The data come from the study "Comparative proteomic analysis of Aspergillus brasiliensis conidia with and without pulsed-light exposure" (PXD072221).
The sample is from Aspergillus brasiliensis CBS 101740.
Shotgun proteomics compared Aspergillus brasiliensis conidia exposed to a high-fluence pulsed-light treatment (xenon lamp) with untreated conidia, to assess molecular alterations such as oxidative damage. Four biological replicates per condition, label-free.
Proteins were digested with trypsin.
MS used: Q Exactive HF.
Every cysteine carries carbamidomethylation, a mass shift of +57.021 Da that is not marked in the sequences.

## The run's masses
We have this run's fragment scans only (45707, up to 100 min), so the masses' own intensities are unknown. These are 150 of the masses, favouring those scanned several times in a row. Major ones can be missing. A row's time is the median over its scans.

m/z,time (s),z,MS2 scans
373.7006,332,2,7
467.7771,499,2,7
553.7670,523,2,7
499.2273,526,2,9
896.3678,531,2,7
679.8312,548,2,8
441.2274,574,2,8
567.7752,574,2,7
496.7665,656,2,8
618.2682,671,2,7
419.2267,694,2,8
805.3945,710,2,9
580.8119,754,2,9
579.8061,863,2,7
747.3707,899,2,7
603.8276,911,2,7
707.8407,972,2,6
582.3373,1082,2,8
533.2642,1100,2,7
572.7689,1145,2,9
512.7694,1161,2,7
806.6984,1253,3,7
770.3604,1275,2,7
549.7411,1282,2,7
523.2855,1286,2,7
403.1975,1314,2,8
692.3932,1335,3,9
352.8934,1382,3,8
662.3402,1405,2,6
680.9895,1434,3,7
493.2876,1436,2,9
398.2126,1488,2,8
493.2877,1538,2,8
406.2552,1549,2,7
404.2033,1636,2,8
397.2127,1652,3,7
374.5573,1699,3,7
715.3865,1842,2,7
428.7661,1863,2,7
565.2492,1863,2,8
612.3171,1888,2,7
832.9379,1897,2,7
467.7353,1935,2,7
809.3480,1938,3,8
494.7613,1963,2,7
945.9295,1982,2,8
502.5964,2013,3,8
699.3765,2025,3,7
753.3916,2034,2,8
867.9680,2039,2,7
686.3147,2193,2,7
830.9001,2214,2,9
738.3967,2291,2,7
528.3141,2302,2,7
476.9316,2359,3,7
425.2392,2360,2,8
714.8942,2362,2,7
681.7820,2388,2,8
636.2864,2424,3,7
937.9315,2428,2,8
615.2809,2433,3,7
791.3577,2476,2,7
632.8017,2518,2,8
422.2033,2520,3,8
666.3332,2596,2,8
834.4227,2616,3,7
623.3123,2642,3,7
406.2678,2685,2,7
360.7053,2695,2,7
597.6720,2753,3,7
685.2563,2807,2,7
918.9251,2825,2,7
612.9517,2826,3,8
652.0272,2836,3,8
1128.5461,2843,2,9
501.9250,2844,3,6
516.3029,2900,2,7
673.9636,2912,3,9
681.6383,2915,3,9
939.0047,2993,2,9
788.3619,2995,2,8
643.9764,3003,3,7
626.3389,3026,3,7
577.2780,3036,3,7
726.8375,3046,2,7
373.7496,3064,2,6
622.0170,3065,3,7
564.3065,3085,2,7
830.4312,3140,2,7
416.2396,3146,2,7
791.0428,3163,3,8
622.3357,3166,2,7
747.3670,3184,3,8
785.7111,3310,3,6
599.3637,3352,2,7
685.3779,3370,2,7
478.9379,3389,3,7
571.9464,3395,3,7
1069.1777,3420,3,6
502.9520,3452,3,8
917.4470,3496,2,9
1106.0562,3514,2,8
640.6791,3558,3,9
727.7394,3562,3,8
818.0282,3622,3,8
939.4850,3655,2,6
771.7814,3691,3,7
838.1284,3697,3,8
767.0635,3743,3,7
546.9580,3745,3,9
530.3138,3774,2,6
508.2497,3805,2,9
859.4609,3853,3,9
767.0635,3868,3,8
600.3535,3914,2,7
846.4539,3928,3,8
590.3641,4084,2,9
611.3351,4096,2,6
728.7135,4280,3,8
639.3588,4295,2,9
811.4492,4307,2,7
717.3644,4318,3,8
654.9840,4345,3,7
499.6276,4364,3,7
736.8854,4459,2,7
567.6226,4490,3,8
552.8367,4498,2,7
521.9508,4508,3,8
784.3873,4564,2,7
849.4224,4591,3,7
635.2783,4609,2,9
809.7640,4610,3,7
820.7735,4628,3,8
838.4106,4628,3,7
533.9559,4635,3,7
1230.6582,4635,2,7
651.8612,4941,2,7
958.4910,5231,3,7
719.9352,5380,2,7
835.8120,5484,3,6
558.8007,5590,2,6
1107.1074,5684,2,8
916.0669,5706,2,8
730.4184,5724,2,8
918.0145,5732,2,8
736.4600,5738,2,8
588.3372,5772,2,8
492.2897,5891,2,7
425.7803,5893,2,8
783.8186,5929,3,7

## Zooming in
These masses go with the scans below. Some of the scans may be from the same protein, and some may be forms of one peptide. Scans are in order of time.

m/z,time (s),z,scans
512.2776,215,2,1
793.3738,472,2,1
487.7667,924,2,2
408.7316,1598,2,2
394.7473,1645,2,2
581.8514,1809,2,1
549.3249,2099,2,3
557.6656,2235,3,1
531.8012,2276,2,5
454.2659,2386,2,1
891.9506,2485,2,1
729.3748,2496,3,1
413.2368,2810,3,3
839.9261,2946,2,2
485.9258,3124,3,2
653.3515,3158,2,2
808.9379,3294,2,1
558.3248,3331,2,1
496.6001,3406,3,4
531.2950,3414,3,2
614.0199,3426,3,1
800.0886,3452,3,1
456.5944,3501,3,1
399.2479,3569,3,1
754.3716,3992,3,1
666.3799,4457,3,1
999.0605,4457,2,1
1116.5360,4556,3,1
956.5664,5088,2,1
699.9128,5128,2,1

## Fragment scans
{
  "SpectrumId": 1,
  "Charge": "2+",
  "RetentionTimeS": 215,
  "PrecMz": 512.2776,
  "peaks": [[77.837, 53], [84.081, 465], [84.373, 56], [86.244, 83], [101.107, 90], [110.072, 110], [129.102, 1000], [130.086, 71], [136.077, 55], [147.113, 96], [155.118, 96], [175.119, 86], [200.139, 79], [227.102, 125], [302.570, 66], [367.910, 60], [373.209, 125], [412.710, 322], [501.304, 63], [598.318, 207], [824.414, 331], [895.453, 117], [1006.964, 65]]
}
Possible sequences:
1. KAPEGPAPEK [near certain, 99%]
Assigned peaks:
- Imm-K-NH3, 84.08
- a1, 101.11
- y1-H2O, 129.10
- y1-NH3, 130.09
- y1, 147.11
- b2, 200.14
- y3, 373.21
- y8++, 412.71
- y6, 598.32
- y8, 824.41
- y9, 895.45

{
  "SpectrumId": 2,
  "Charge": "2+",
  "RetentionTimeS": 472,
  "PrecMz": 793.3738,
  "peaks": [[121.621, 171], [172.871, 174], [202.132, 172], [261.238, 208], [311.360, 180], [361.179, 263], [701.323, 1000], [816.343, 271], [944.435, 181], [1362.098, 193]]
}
Possible sequences:
1. VGVQEEKDPQDGER [very likely, 90%]
Assigned peaks:
- y3, 361.18
- y6, 701.32
- y7, 816.34
- y8, 944.44

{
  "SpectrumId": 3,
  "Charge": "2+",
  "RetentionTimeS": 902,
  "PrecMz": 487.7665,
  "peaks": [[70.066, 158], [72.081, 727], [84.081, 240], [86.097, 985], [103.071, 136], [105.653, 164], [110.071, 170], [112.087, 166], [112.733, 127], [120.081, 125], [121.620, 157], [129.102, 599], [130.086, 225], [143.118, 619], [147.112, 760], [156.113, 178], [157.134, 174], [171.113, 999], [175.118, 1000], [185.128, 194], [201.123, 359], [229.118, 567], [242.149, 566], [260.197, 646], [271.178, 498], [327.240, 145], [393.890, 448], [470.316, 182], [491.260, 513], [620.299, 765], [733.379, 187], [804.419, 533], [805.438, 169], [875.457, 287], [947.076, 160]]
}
Possible sequences:
1. VAALEASSAR [near certain, 99%]
Assigned peaks:
- Imm-V, 72.08
- Imm-L/I, 86.10
- Imm-R-NH3, 112.09
- a2, 143.12
- int. AL-CO, 157.13
- b2, 171.11
- y1, 175.12
- int. AL, 185.13
- b3, 242.15
- y5, 491.26
- y6, 620.30
- y7, 733.38
- y8, 804.42
- y9, 875.46

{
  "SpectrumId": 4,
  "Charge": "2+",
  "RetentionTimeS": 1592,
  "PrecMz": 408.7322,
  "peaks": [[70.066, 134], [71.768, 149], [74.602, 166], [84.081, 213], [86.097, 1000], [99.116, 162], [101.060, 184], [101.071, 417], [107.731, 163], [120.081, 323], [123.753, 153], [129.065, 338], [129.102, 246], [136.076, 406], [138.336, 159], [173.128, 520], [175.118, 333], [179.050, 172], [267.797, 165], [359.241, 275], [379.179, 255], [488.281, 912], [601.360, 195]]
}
Possible sequences:
1. GASLEALR [very likely, 90%]
Assigned peaks:
- Imm-L/I, 86.10
- a2, 101.07
- b2, 129.07
- y1, 175.12
- y3, 359.24
- y4, 488.28
- y5, 601.36

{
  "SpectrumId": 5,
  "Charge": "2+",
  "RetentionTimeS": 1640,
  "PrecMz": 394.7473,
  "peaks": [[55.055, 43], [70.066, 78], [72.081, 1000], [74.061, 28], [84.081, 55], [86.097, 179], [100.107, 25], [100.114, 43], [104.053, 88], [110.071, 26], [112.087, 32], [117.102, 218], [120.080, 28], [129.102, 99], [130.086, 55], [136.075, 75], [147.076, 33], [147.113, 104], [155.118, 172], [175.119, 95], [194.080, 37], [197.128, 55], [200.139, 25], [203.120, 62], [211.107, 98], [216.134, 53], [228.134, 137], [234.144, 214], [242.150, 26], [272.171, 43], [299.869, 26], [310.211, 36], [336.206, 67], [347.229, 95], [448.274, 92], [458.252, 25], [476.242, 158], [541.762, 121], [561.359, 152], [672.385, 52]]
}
Possible sequences:
1. VQLTLSK [near certain, 99%]
Assigned peaks:
- Imm-V, 72.08
- Imm-T, 74.06
- Imm-K-NH3, 84.08
- Imm-L/I, 86.10
- y1-H2O, 129.10
- y1-NH3, 130.09
- y1, 147.11
- a2, 200.14
- b2-NH3, 211.11
- y2-H2O, 216.13
- b2, 228.13
- y2, 234.14
- int. QL, 242.15
- y6-H2O++, 336.21
- y3, 347.23
- y4, 448.27
- y5, 561.36
- y6-NH3, 672.39

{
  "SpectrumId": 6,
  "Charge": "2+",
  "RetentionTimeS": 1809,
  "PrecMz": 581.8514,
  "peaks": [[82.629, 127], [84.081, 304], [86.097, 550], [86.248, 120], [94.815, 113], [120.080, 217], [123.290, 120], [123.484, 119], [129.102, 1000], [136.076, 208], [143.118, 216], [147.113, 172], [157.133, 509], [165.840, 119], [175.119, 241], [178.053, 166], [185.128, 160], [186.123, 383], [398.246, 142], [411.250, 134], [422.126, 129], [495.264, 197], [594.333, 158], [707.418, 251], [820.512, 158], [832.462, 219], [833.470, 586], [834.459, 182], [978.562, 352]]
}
Possible sequences:
1. AIGTLLVHGGPK [near certain, 99%]
Assigned peaks:
- Imm-K-NH3, 84.08
- Imm-L/I, 86.10
- y1-H2O, 129.10
- y1, 147.11
- a2, 157.13
- b2, 185.13
- y5, 495.26
- y6, 594.33
- y7, 707.42
- y8, 820.51
- y10, 978.56

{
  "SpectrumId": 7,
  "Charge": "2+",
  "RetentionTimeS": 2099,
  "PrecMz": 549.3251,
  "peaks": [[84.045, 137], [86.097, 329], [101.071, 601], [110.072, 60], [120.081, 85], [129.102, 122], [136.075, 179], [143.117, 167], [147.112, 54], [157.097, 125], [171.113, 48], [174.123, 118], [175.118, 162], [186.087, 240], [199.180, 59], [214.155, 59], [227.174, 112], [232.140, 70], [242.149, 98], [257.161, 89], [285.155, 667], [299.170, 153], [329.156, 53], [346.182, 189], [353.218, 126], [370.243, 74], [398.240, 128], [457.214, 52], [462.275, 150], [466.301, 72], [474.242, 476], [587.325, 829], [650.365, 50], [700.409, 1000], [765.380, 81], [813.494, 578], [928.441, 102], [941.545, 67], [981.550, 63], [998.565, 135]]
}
Possible sequences:
1. VGQLLLQNGR [near certain, 99%]
Assigned peaks:
- Imm-Q-NH3, 84.05
- Imm-L/I, 86.10
- Imm-Q, 101.07
- a2, 129.10
- b2, 157.10
- y1, 175.12
- int. GQ, 186.09
- int. LL-CO, 199.18
- int. QL-CO, 214.16
- int. LL, 227.17
- y2, 232.14
- int. QL, 242.15
- a3, 257.16
- b3, 285.16
- int. GQL, 299.17
- y3-NH3, 329.16
- y3, 346.18
- a4, 370.24
- b4, 398.24
- y4-NH3, 457.21
- y4, 474.24
- y5, 587.33
- y6, 700.41
- y7, 813.49
- y8, 941.55
- y9-NH3, 981.55
- y9, 998.57

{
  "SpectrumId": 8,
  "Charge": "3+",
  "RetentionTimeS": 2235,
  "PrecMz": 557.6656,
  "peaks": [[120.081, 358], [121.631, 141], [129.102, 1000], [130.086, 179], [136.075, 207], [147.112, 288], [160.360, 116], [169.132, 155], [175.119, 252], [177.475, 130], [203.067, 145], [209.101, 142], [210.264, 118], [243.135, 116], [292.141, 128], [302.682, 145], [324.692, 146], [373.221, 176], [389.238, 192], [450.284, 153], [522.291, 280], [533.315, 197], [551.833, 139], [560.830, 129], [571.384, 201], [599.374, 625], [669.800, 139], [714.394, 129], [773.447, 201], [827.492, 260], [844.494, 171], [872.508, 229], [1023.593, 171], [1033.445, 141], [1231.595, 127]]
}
Possible sequences:
1. KIAHTPPVIDPILEK [near certain, 99%]
Assigned peaks:
- y1-H2O, 129.10
- y1-NH3, 130.09
- y1, 147.11
- b6++, 324.69
- b7++, 373.22
- y3, 389.24
- b4, 450.28
- int. PPVID, 522.29
- b5-H2O, 533.32
- y10-H2O++, 551.83
- y10++, 560.83
- y5, 599.37
- y6, 714.39
- y7, 827.49
- b8, 844.49
- y9, 1023.59

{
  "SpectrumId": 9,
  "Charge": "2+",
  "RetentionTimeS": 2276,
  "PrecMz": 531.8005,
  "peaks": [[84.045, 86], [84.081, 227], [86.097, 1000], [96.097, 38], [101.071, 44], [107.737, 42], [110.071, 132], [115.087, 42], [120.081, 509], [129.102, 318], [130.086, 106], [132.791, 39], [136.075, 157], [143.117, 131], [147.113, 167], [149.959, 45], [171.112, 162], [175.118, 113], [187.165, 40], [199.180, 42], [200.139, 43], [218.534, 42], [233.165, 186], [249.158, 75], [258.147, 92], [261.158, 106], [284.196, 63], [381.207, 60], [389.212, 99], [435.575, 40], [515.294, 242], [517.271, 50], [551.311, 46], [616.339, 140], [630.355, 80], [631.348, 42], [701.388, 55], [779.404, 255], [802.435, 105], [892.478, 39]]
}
Possible sequences:
1. FLTALQGAGGK [near certain, 99%]
Assigned peaks:
- Imm-Q-NH3, 84.05
- Imm-K-NH3, 84.08
- Imm-L/I, 86.10
- Imm-Q, 101.07
- Imm-F, 120.08
- y1-H2O, 129.10
- y1-NH3, 130.09
- y1, 147.11
- a2, 233.17
- b2, 261.16
- y5, 389.21
- y6, 517.27
- y7, 630.36
- y8, 701.39
- b8, 802.44

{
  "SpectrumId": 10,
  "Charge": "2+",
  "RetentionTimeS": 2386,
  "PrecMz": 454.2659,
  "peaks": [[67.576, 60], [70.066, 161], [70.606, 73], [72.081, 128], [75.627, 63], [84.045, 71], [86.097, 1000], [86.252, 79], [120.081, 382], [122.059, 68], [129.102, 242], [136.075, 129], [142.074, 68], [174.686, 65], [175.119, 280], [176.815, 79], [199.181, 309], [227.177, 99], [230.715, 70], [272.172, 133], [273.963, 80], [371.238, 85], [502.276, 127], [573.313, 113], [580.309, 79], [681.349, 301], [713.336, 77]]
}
Possible sequences:
1. ILTLYER [very likely, 85%]
Assigned peaks:
- Imm-E-H2O, 84.05
- Imm-L/I, 86.10
- Imm-Y, 136.08
- y1, 175.12
- a2, 199.18
- b2, 227.18
- y4, 580.31
- y5, 681.35

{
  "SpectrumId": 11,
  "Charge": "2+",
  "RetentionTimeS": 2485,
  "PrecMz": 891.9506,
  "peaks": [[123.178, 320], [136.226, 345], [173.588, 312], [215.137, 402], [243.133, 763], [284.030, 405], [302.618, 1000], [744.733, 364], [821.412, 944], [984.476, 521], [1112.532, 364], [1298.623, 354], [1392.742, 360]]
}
Possible sequences:
1. ELIESVQYPVDHPEK [very likely, 90%]
Assigned peaks:
- a2, 215.14
- b2, 243.13
- y7, 821.41
- y8, 984.48
- y9, 1112.53
- y11, 1298.62

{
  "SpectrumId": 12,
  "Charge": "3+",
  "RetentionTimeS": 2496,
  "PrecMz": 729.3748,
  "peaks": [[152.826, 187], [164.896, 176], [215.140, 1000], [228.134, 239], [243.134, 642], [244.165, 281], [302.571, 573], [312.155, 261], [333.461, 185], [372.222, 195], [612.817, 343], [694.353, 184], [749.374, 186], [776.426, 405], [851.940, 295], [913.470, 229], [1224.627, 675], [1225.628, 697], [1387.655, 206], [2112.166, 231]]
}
Possible sequences:
1. ELIESVQYPVDHPEKFQK [toss-up, 60%]
Assigned peaks:
- a2, 215.14
- int. VQ, 228.13
- b2, 243.13
- int. PVD, 312.16
- y10++, 612.82
- y11++, 694.35
- y12-H2O++, 749.37
- y6, 776.43
- y7, 913.47
- y10, 1224.63
- y10 isotope, 1225.63

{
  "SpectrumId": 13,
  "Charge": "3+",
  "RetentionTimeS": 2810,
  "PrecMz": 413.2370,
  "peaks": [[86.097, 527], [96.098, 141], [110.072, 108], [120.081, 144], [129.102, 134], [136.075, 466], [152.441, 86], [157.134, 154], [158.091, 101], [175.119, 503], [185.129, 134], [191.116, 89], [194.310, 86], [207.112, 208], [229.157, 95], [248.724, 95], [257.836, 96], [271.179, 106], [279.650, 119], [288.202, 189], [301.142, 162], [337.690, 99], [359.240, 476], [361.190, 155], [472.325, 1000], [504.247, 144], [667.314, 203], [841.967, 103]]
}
Possible sequences:
1. M(ox)KLDYVLALR [near certain, 99%]
Assigned peaks:
- Imm-L/I, 86.10
- Imm-Y, 136.08
- int. LA-CO, 157.13
- y1-NH3, 158.09
- y1, 175.12
- int. LA, 185.13
- y2-NH3, 271.18
- y2, 288.20
- y3, 359.24
- y4, 472.33
- b4, 504.25
- b5, 667.31

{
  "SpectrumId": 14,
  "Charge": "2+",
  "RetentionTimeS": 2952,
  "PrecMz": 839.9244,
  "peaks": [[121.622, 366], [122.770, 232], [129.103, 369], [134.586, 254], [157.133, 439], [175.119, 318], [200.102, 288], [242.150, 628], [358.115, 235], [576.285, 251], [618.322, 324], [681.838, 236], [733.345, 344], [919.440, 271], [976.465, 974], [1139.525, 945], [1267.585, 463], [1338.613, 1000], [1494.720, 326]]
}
Possible sequences:
1. AIGVAQYGSVDNLESR [near certain, 99%]
Assigned peaks:
- a2, 157.13
- y1, 175.12
- int. AQ, 200.10
- b3, 242.15
- y5, 618.32
- y6, 733.35
- y8, 919.44
- y9, 976.47
- y10, 1139.53
- y11, 1267.59
- y12, 1338.61
- y14, 1494.72

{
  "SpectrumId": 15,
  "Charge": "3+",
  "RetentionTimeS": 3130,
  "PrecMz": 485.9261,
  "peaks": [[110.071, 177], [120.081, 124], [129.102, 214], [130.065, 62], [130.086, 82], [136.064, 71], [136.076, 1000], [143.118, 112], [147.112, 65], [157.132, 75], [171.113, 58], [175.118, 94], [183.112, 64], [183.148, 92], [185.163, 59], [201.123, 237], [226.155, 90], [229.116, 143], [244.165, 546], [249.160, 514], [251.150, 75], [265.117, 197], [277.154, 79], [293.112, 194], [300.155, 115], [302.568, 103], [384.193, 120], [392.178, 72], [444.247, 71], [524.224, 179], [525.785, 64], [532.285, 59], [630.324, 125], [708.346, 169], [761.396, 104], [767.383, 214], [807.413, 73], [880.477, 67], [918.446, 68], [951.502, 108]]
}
Possible sequences:
1. LYEVAIHWAEPK [near certain, 99%]
Assigned peaks:
- Imm-H, 110.07
- y1-H2O, 129.10
- y1-NH3, 130.09
- Imm-Y, 136.08
- int. VA-CO, 143.12
- y1, 147.11
- int. VA, 171.11
- int. EV-CO, 201.12
- y2-H2O, 226.16
- int. EV, 229.12
- y2, 244.17
- a2, 249.16
- int. IH, 251.15
- int. YE-CO, 265.12
- b2, 277.15
- int. YE, 293.11
- int. EVA, 300.16
- y6++, 384.19
- int. YEV, 392.18
- y4, 444.25
- int. HWAE, 524.22
- y9++, 525.79
- y5, 630.32
- y6, 767.38
- y7, 880.48
- y8, 951.50

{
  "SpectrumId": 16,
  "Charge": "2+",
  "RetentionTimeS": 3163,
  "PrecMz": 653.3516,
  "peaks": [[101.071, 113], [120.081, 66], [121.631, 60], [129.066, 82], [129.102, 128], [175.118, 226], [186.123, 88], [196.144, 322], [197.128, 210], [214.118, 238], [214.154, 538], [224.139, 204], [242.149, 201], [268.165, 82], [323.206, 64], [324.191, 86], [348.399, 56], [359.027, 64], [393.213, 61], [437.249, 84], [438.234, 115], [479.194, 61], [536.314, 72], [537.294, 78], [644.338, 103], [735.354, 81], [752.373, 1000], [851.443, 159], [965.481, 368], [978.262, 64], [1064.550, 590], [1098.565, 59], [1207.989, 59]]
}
Possible sequences:
1. QIVNVPSYMVR [near certain, 99%]
Assigned peaks:
- a1, 101.07
- y1, 175.12
- int. VN-CO, 186.12
- int. VP, 197.13
- int. VN, 214.12
- a2, 214.15
- b2-H2O, 224.14
- b2, 242.15
- b3-H2O, 323.21
- b3-NH3, 324.19
- b4-H2O, 437.25
- b4-NH3, 438.23
- int. PSYM, 479.19
- b5-H2O, 536.31
- parent-H2O++, 644.34
- y6-NH3, 735.35
- y6, 752.37
- y7, 851.44
- y8, 965.48
- y9, 1064.55

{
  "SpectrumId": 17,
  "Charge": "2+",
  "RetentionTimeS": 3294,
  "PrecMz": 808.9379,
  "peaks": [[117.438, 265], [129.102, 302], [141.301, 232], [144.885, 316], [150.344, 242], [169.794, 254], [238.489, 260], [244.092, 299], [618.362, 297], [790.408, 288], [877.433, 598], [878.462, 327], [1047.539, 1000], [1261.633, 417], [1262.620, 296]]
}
Possible sequences:
1. LLQDVGISGDTSVVGR as its M+1 isotope [very likely, 90%]
Assigned peaks:
- int. QD, 244.09
- y6, 618.36
- y8, 790.41
- y9, 877.43
- y11, 1047.54
- y13, 1261.63

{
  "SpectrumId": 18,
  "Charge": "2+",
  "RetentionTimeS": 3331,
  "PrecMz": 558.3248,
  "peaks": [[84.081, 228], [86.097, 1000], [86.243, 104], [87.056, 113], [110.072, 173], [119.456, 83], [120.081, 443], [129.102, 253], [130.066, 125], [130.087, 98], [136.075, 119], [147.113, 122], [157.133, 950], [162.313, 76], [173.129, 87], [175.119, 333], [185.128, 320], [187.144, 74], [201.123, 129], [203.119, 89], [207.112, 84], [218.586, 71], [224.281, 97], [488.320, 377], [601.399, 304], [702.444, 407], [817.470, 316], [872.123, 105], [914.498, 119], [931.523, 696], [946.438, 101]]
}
Possible sequences:
1. ALNDTISLIR [near certain, 99%]
Assigned peaks:
- Imm-L/I, 86.10
- Imm-N, 87.06
- a2, 157.13
- int. IS-CO, 173.13
- y1, 175.12
- b2, 185.13
- int. IS, 201.12
- y4, 488.32
- y5, 601.40
- y6, 702.44
- y7, 817.47
- y8-NH3, 914.50
- y8, 931.52

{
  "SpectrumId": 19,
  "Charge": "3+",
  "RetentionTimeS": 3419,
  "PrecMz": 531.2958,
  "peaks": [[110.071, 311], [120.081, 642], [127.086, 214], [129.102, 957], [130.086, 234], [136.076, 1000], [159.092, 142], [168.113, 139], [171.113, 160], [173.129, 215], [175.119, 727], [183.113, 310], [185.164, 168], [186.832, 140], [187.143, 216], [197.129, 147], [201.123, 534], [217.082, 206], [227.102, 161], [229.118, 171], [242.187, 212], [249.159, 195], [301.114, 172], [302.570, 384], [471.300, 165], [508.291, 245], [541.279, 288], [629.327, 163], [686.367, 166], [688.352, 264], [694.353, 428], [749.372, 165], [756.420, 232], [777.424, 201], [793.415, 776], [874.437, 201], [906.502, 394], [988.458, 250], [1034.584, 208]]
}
Possible sequences:
1. LDSELKIVGEYGLR [near certain, 99%]
Assigned peaks:
- Imm-Y, 136.08
- y1, 175.12
- a2, 201.12
- b2, 229.12
- y4, 508.29
- b6, 686.37
- y6, 694.35
- y7, 793.42
- y8, 906.50
- y9, 1034.58

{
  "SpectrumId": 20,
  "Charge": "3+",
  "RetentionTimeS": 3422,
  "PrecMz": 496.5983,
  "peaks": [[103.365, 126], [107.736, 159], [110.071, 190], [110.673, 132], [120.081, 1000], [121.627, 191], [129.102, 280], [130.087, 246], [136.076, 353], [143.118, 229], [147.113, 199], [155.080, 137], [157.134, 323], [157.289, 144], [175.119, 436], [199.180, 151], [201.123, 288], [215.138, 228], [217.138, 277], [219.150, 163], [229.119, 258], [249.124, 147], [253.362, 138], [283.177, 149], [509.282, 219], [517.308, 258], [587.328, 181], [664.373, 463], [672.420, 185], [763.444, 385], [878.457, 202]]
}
Possible sequences: no confident match

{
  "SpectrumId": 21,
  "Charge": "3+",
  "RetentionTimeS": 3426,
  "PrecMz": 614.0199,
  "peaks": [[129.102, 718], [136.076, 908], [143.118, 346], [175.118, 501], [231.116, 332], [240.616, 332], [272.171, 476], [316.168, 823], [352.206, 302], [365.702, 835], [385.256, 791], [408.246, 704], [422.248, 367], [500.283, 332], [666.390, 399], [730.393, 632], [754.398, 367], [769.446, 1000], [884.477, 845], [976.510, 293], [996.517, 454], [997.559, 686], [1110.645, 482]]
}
Possible sequences:
1. GIHVSHVIIDGVIDIPR [near certain, 99%]
Assigned peaks:
- a2, 143.12
- y1, 175.12
- y2, 272.17
- b6++, 316.17
- b7++, 365.70
- y3, 385.26
- b8++, 422.25
- y4, 500.28
- b7, 730.39
- y7, 769.45
- y8, 884.48
- y9, 997.56
- y10, 1110.65

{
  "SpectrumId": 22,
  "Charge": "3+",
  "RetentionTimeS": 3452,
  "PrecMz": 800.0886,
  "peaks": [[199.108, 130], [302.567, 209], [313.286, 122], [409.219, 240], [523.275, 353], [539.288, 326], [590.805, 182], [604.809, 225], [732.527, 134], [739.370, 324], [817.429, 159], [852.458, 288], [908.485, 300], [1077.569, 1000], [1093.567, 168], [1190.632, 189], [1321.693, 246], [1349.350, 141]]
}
Possible sequences:
1. LDPTRPVEHYLPQLAATSAYR [very likely, 90%]
Assigned peaks:
- int. PT, 199.11
- y3, 409.22
- b9++, 523.28
- y10++, 539.29
- b10++, 604.81
- y7, 739.37
- y8, 852.46
- b8, 908.49
- y10, 1077.57
- b11, 1321.69

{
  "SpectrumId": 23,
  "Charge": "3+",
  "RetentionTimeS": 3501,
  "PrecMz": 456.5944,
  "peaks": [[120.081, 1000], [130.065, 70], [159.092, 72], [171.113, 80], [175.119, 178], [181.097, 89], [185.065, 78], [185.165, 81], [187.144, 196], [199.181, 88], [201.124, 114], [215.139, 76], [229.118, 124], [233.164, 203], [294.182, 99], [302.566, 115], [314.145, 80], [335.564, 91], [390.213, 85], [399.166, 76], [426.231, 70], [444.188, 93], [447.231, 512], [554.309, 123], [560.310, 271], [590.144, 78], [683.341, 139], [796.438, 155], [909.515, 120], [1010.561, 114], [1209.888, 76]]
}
Possible sequences:
1. FLPTLLELHER [near certain, 99%]
Assigned peaks:
- Imm-F, 120.08
- y1, 175.12
- int. TL-CO, 187.14
- int. TL, 215.14
- a2, 233.16
- y6-NH3++, 390.21
- y4, 554.31
- y5, 683.34
- y6, 796.44
- y7, 909.52
- y8, 1010.56

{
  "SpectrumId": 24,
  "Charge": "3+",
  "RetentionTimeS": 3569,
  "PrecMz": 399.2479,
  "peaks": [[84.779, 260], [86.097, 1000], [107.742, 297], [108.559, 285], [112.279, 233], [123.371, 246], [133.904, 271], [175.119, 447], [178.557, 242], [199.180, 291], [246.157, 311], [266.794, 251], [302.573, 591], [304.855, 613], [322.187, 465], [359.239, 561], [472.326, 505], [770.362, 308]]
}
Possible sequences:
1. AIHVFGVLLAR [near certain, 99%]
Assigned peaks:
- Imm-L/I, 86.10
- y1, 175.12
- y2, 246.16
- b3, 322.19
- y3, 359.24
- y4, 472.33

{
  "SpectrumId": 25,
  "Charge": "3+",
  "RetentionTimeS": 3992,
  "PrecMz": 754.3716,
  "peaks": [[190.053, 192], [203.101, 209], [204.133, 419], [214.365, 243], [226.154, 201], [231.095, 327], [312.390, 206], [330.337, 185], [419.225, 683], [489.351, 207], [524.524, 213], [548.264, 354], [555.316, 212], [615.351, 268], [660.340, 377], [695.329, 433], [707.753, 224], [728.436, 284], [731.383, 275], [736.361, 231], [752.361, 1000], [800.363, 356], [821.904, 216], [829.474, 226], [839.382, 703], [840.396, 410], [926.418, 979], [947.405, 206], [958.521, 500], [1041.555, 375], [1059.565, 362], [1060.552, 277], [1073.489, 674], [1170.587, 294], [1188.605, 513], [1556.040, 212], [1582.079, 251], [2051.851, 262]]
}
Possible sequences:
1. KPFLELTETEFSSGFESQGK [near certain, 99%]
Assigned peaks:
- int. TE-CO, 203.10
- y2, 204.13
- b2, 226.15
- int. TE, 231.10
- y4, 419.23
- y5, 548.26
- b5, 615.35
- y6, 695.33
- b6, 728.44
- y7, 752.36
- b7, 829.47
- y8, 839.38
- y9, 926.42
- b8, 958.52
- b9-H2O, 1041.56
- b9, 1059.57
- y10, 1073.49
- b10-H2O, 1170.59
- b10, 1188.61

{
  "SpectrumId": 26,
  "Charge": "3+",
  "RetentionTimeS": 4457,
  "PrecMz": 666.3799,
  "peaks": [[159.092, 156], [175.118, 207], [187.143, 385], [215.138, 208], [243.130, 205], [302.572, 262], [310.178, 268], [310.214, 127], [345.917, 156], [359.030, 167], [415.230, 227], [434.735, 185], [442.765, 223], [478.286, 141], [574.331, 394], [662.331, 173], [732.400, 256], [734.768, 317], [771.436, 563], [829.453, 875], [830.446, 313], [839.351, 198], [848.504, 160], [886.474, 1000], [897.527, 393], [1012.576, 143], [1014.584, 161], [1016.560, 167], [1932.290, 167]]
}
Possible sequences:
1. (ac)-ATKPFAIIAGVGPGTGASIAR [very likely, 90%]
Assigned peaks:
- y1, 175.12
- y9++, 415.23
- y10-H2O++, 434.74
- b8++, 442.77
- b9++, 478.29
- y6, 574.33
- y8, 732.40
- b7, 771.44
- y9, 829.45
- y10, 886.47
- b10, 1012.58

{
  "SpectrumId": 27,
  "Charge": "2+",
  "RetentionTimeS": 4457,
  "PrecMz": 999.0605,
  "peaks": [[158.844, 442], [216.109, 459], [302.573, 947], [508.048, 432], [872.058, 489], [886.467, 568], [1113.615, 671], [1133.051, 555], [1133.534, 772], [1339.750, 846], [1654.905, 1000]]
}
Possible sequences:
1. (ac)-ATKPFAIIAGVGPGTGASIAR [toss-up, 55%]
Assigned peaks:
- y10, 886.47
- y13, 1113.62
- y15, 1339.75
- y18, 1654.91

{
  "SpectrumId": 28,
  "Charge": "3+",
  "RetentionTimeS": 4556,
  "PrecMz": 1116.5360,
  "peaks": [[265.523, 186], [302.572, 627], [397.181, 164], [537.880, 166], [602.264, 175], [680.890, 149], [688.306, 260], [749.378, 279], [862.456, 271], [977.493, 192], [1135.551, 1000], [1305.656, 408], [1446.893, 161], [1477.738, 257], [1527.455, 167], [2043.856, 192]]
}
Possible sequences:
1. NPANYQPVVDEINSSGGQATGISADLSDTTGIR [very likely, 90%]
Assigned peaks:
- b4, 397.18
- b6, 688.31
- y7, 749.38
- y8, 862.46
- y9, 977.49
- y11, 1135.55
- y13, 1305.66
- y15, 1477.74

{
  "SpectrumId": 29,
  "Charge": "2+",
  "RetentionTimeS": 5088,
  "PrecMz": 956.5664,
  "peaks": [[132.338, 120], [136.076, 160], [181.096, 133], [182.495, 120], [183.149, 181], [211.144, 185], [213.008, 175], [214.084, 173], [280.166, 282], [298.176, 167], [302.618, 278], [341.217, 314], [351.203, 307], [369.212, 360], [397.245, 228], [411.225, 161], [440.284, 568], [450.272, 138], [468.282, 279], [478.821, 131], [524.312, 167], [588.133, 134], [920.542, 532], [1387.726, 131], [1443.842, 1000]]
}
Possible sequences:
1. APSLVPLAEIPTVSLLYK as its M+1 isotope [toss-up, 60%]
Assigned peaks:
- Imm-Y, 136.08
- int. PL-CO, 183.15
- int. PL, 211.14
- int. PSL-H2O, 280.17
- int. PSL, 298.18
- a4, 341.22
- b4-H2O, 351.20
- b4, 369.21
- int. PSLV, 397.25
- int. PLAE, 411.23
- a5, 440.28
- b5-H2O, 450.27
- b5, 468.28
- y8, 920.54
- y13, 1443.84

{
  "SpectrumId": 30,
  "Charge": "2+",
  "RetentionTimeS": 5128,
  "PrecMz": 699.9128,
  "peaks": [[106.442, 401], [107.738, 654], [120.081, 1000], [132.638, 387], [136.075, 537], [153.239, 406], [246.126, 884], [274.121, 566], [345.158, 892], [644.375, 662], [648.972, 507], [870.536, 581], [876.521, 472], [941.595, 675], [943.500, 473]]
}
Possible sequences:
1. CLALAILGEIGLR [very likely, 90%]
Assigned peaks:
- a2, 246.13
- b2, 274.12
- b3, 345.16
- y6, 644.38
- y8, 870.54

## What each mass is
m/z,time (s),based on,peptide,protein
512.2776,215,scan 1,KAPEGPAPEK,Dienelactone hydrolase domain-containing protein (A0A1L9U7C7)
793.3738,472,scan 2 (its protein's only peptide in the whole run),VGVQEEKDPQDGER,DUF1772 domain-containing protein (A0A1L9UHJ8) (rests on one peptide)
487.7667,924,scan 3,VAALEASSAR,BTB domain-containing protein (A0A1L9U7A0)
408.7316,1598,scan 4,GASLEALR,TATA-binding protein interacting (TIP20) domain-containing protein (A0A1L9V0S9)
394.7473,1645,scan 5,VQLTLSK,Uncharacterized protein (A0A1L9UUU8)
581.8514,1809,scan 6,AIGTLLVHGGPK,TATA-binding protein interacting (TIP20) domain-containing protein (A0A1L9V0S9)
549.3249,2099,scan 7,VGQLLLQNGR,Beta-lactamase-related domain-containing protein (A0A1L9U3N7)
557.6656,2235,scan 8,KIAHTPPVIDPILEK,Dienelactone hydrolase domain-containing protein (A0A1L9U7C7)
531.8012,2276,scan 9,FLTALQGAGGK,"Tryptophan--tRNA ligase, cytoplasmic (A0A1L9UCY0)"
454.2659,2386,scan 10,ILTLYER,"Tryptophan--tRNA ligase, cytoplasmic (A0A1L9UCY0)"
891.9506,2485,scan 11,ELIESVQYPVDHPEK,Cell division control protein 48 (A0A1L9U660)
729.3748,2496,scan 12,ELIESVQYPVDHPEKFQK (uncertain),"Cell division control protein 48 (A0A1L9U660), if the peptide is right"
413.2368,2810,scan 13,M(ox)KLDYVLALR,Uncharacterized protein (A0A1L9UUU8)
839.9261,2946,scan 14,AIGVAQYGSVDNLESR,Enoyl reductase (ER) domain-containing protein (A0A1L9UDJ8)
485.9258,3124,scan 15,LYEVAIHWAEPK,Beta-lactamase-related domain-containing protein (A0A1L9U3N7)
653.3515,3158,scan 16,QIVNVPSYMVR,Uncharacterized protein (A0A1L9UUU8)
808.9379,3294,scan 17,LLQDVGISGDTSVVGR as its M+1 isotope,TATA-binding protein interacting (TIP20) domain-containing protein (A0A1L9V0S9)
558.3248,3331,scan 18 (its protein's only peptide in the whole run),ALNDTISLIR,Macro domain-containing protein (A0A1L9UVY3) (rests on one peptide)
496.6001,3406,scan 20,unlabelled,-
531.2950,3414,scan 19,LDSELKIVGEYGLR,Uncharacterized protein (A0A1L9UUU8)
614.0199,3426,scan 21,GIHVSHVIIDGVIDIPR,Oxidoreductase (A0A1L9UZY0)
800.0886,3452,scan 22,LDPTRPVEHYLPQLAATSAYR,Beta-lactamase-related domain-containing protein (A0A1L9U3N7)
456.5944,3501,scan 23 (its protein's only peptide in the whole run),FLPTLLELHER,dihydroorotase (A0A1L9URY3) (rests on one peptide)
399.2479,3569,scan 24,AIHVFGVLLAR,TATA-binding protein interacting (TIP20) domain-containing protein (A0A1L9V0S9)
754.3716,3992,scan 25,KPFLELTETEFSSGFESQGK,Oxidoreductase (A0A1L9UZY0)
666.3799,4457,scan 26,(ac)-ATKPFAIIAGVGPGTGASIAR,Oxidoreductase (A0A1L9UZY0)
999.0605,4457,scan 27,(ac)-ATKPFAIIAGVGPGTGASIAR (uncertain),"Oxidoreductase (A0A1L9UZY0), if the peptide is right"
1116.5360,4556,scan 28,NPANYQPVVDEINSSGGQATGISADLSDTTGIR,Oxidoreductase (A0A1L9UZY0)
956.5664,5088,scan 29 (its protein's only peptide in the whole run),APSLVPLAEIPTVSLLYK as its M+1 isotope (uncertain),"Macro domain-containing protein (A0A1L9UVY3), if the peptide is right (rests on one peptide)"
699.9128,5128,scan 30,CLALAILGEIGLR,TATA-binding protein interacting (TIP20) domain-containing protein (A0A1L9V0S9)

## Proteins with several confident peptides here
- Scans 1 and 8: 2 peptides of Dienelactone hydrolase domain-containing protein (ASPBRDRAFT_135409, A0A1L9U7C7). These scans cover residues 35-44 and 107-121 of its 255 residues.
- Scans 4, 6, 17, 24 and 30: 5 peptides of TATA-binding protein interacting (TIP20) domain-containing protein (ASPBRDRAFT_111874, A0A1L9V0S9). These scans cover residues 408-418, 495-502, 601-628 and 650-662 of its 1035 residues.
- Scans 5, 13, 16 and 19: 4 peptides of Uncharacterized protein (ASPBRDRAFT_37783, A0A1L9UUU8). These scans cover residues 24-37, 45-51, 91-100 and 139-149 of its 193 residues.
- Scans 7, 15 and 22: 3 peptides of Beta-lactamase-related domain-containing protein (ASPBRDRAFT_49174, A0A1L9U3N7). These scans cover residues 115-135, 158-169 and 263-272 of its 380 residues.
- Scans 9 and 10: 2 peptides of Tryptophan--tRNA ligase, cytoplasmic (ASPBRDRAFT_130929, A0A1L9UCY0). These scans cover residues 80-86 and 283-293 of its 434 residues.
- Scans 21, 25, 26 and 28: 4 peptides of Oxidoreductase (ASPBRDRAFT_202264, A0A1L9UZY0). These scans cover residues 2-22, 36-68, 97-116 and 183-199 of its 245 residues. Scan 27 may belong here too.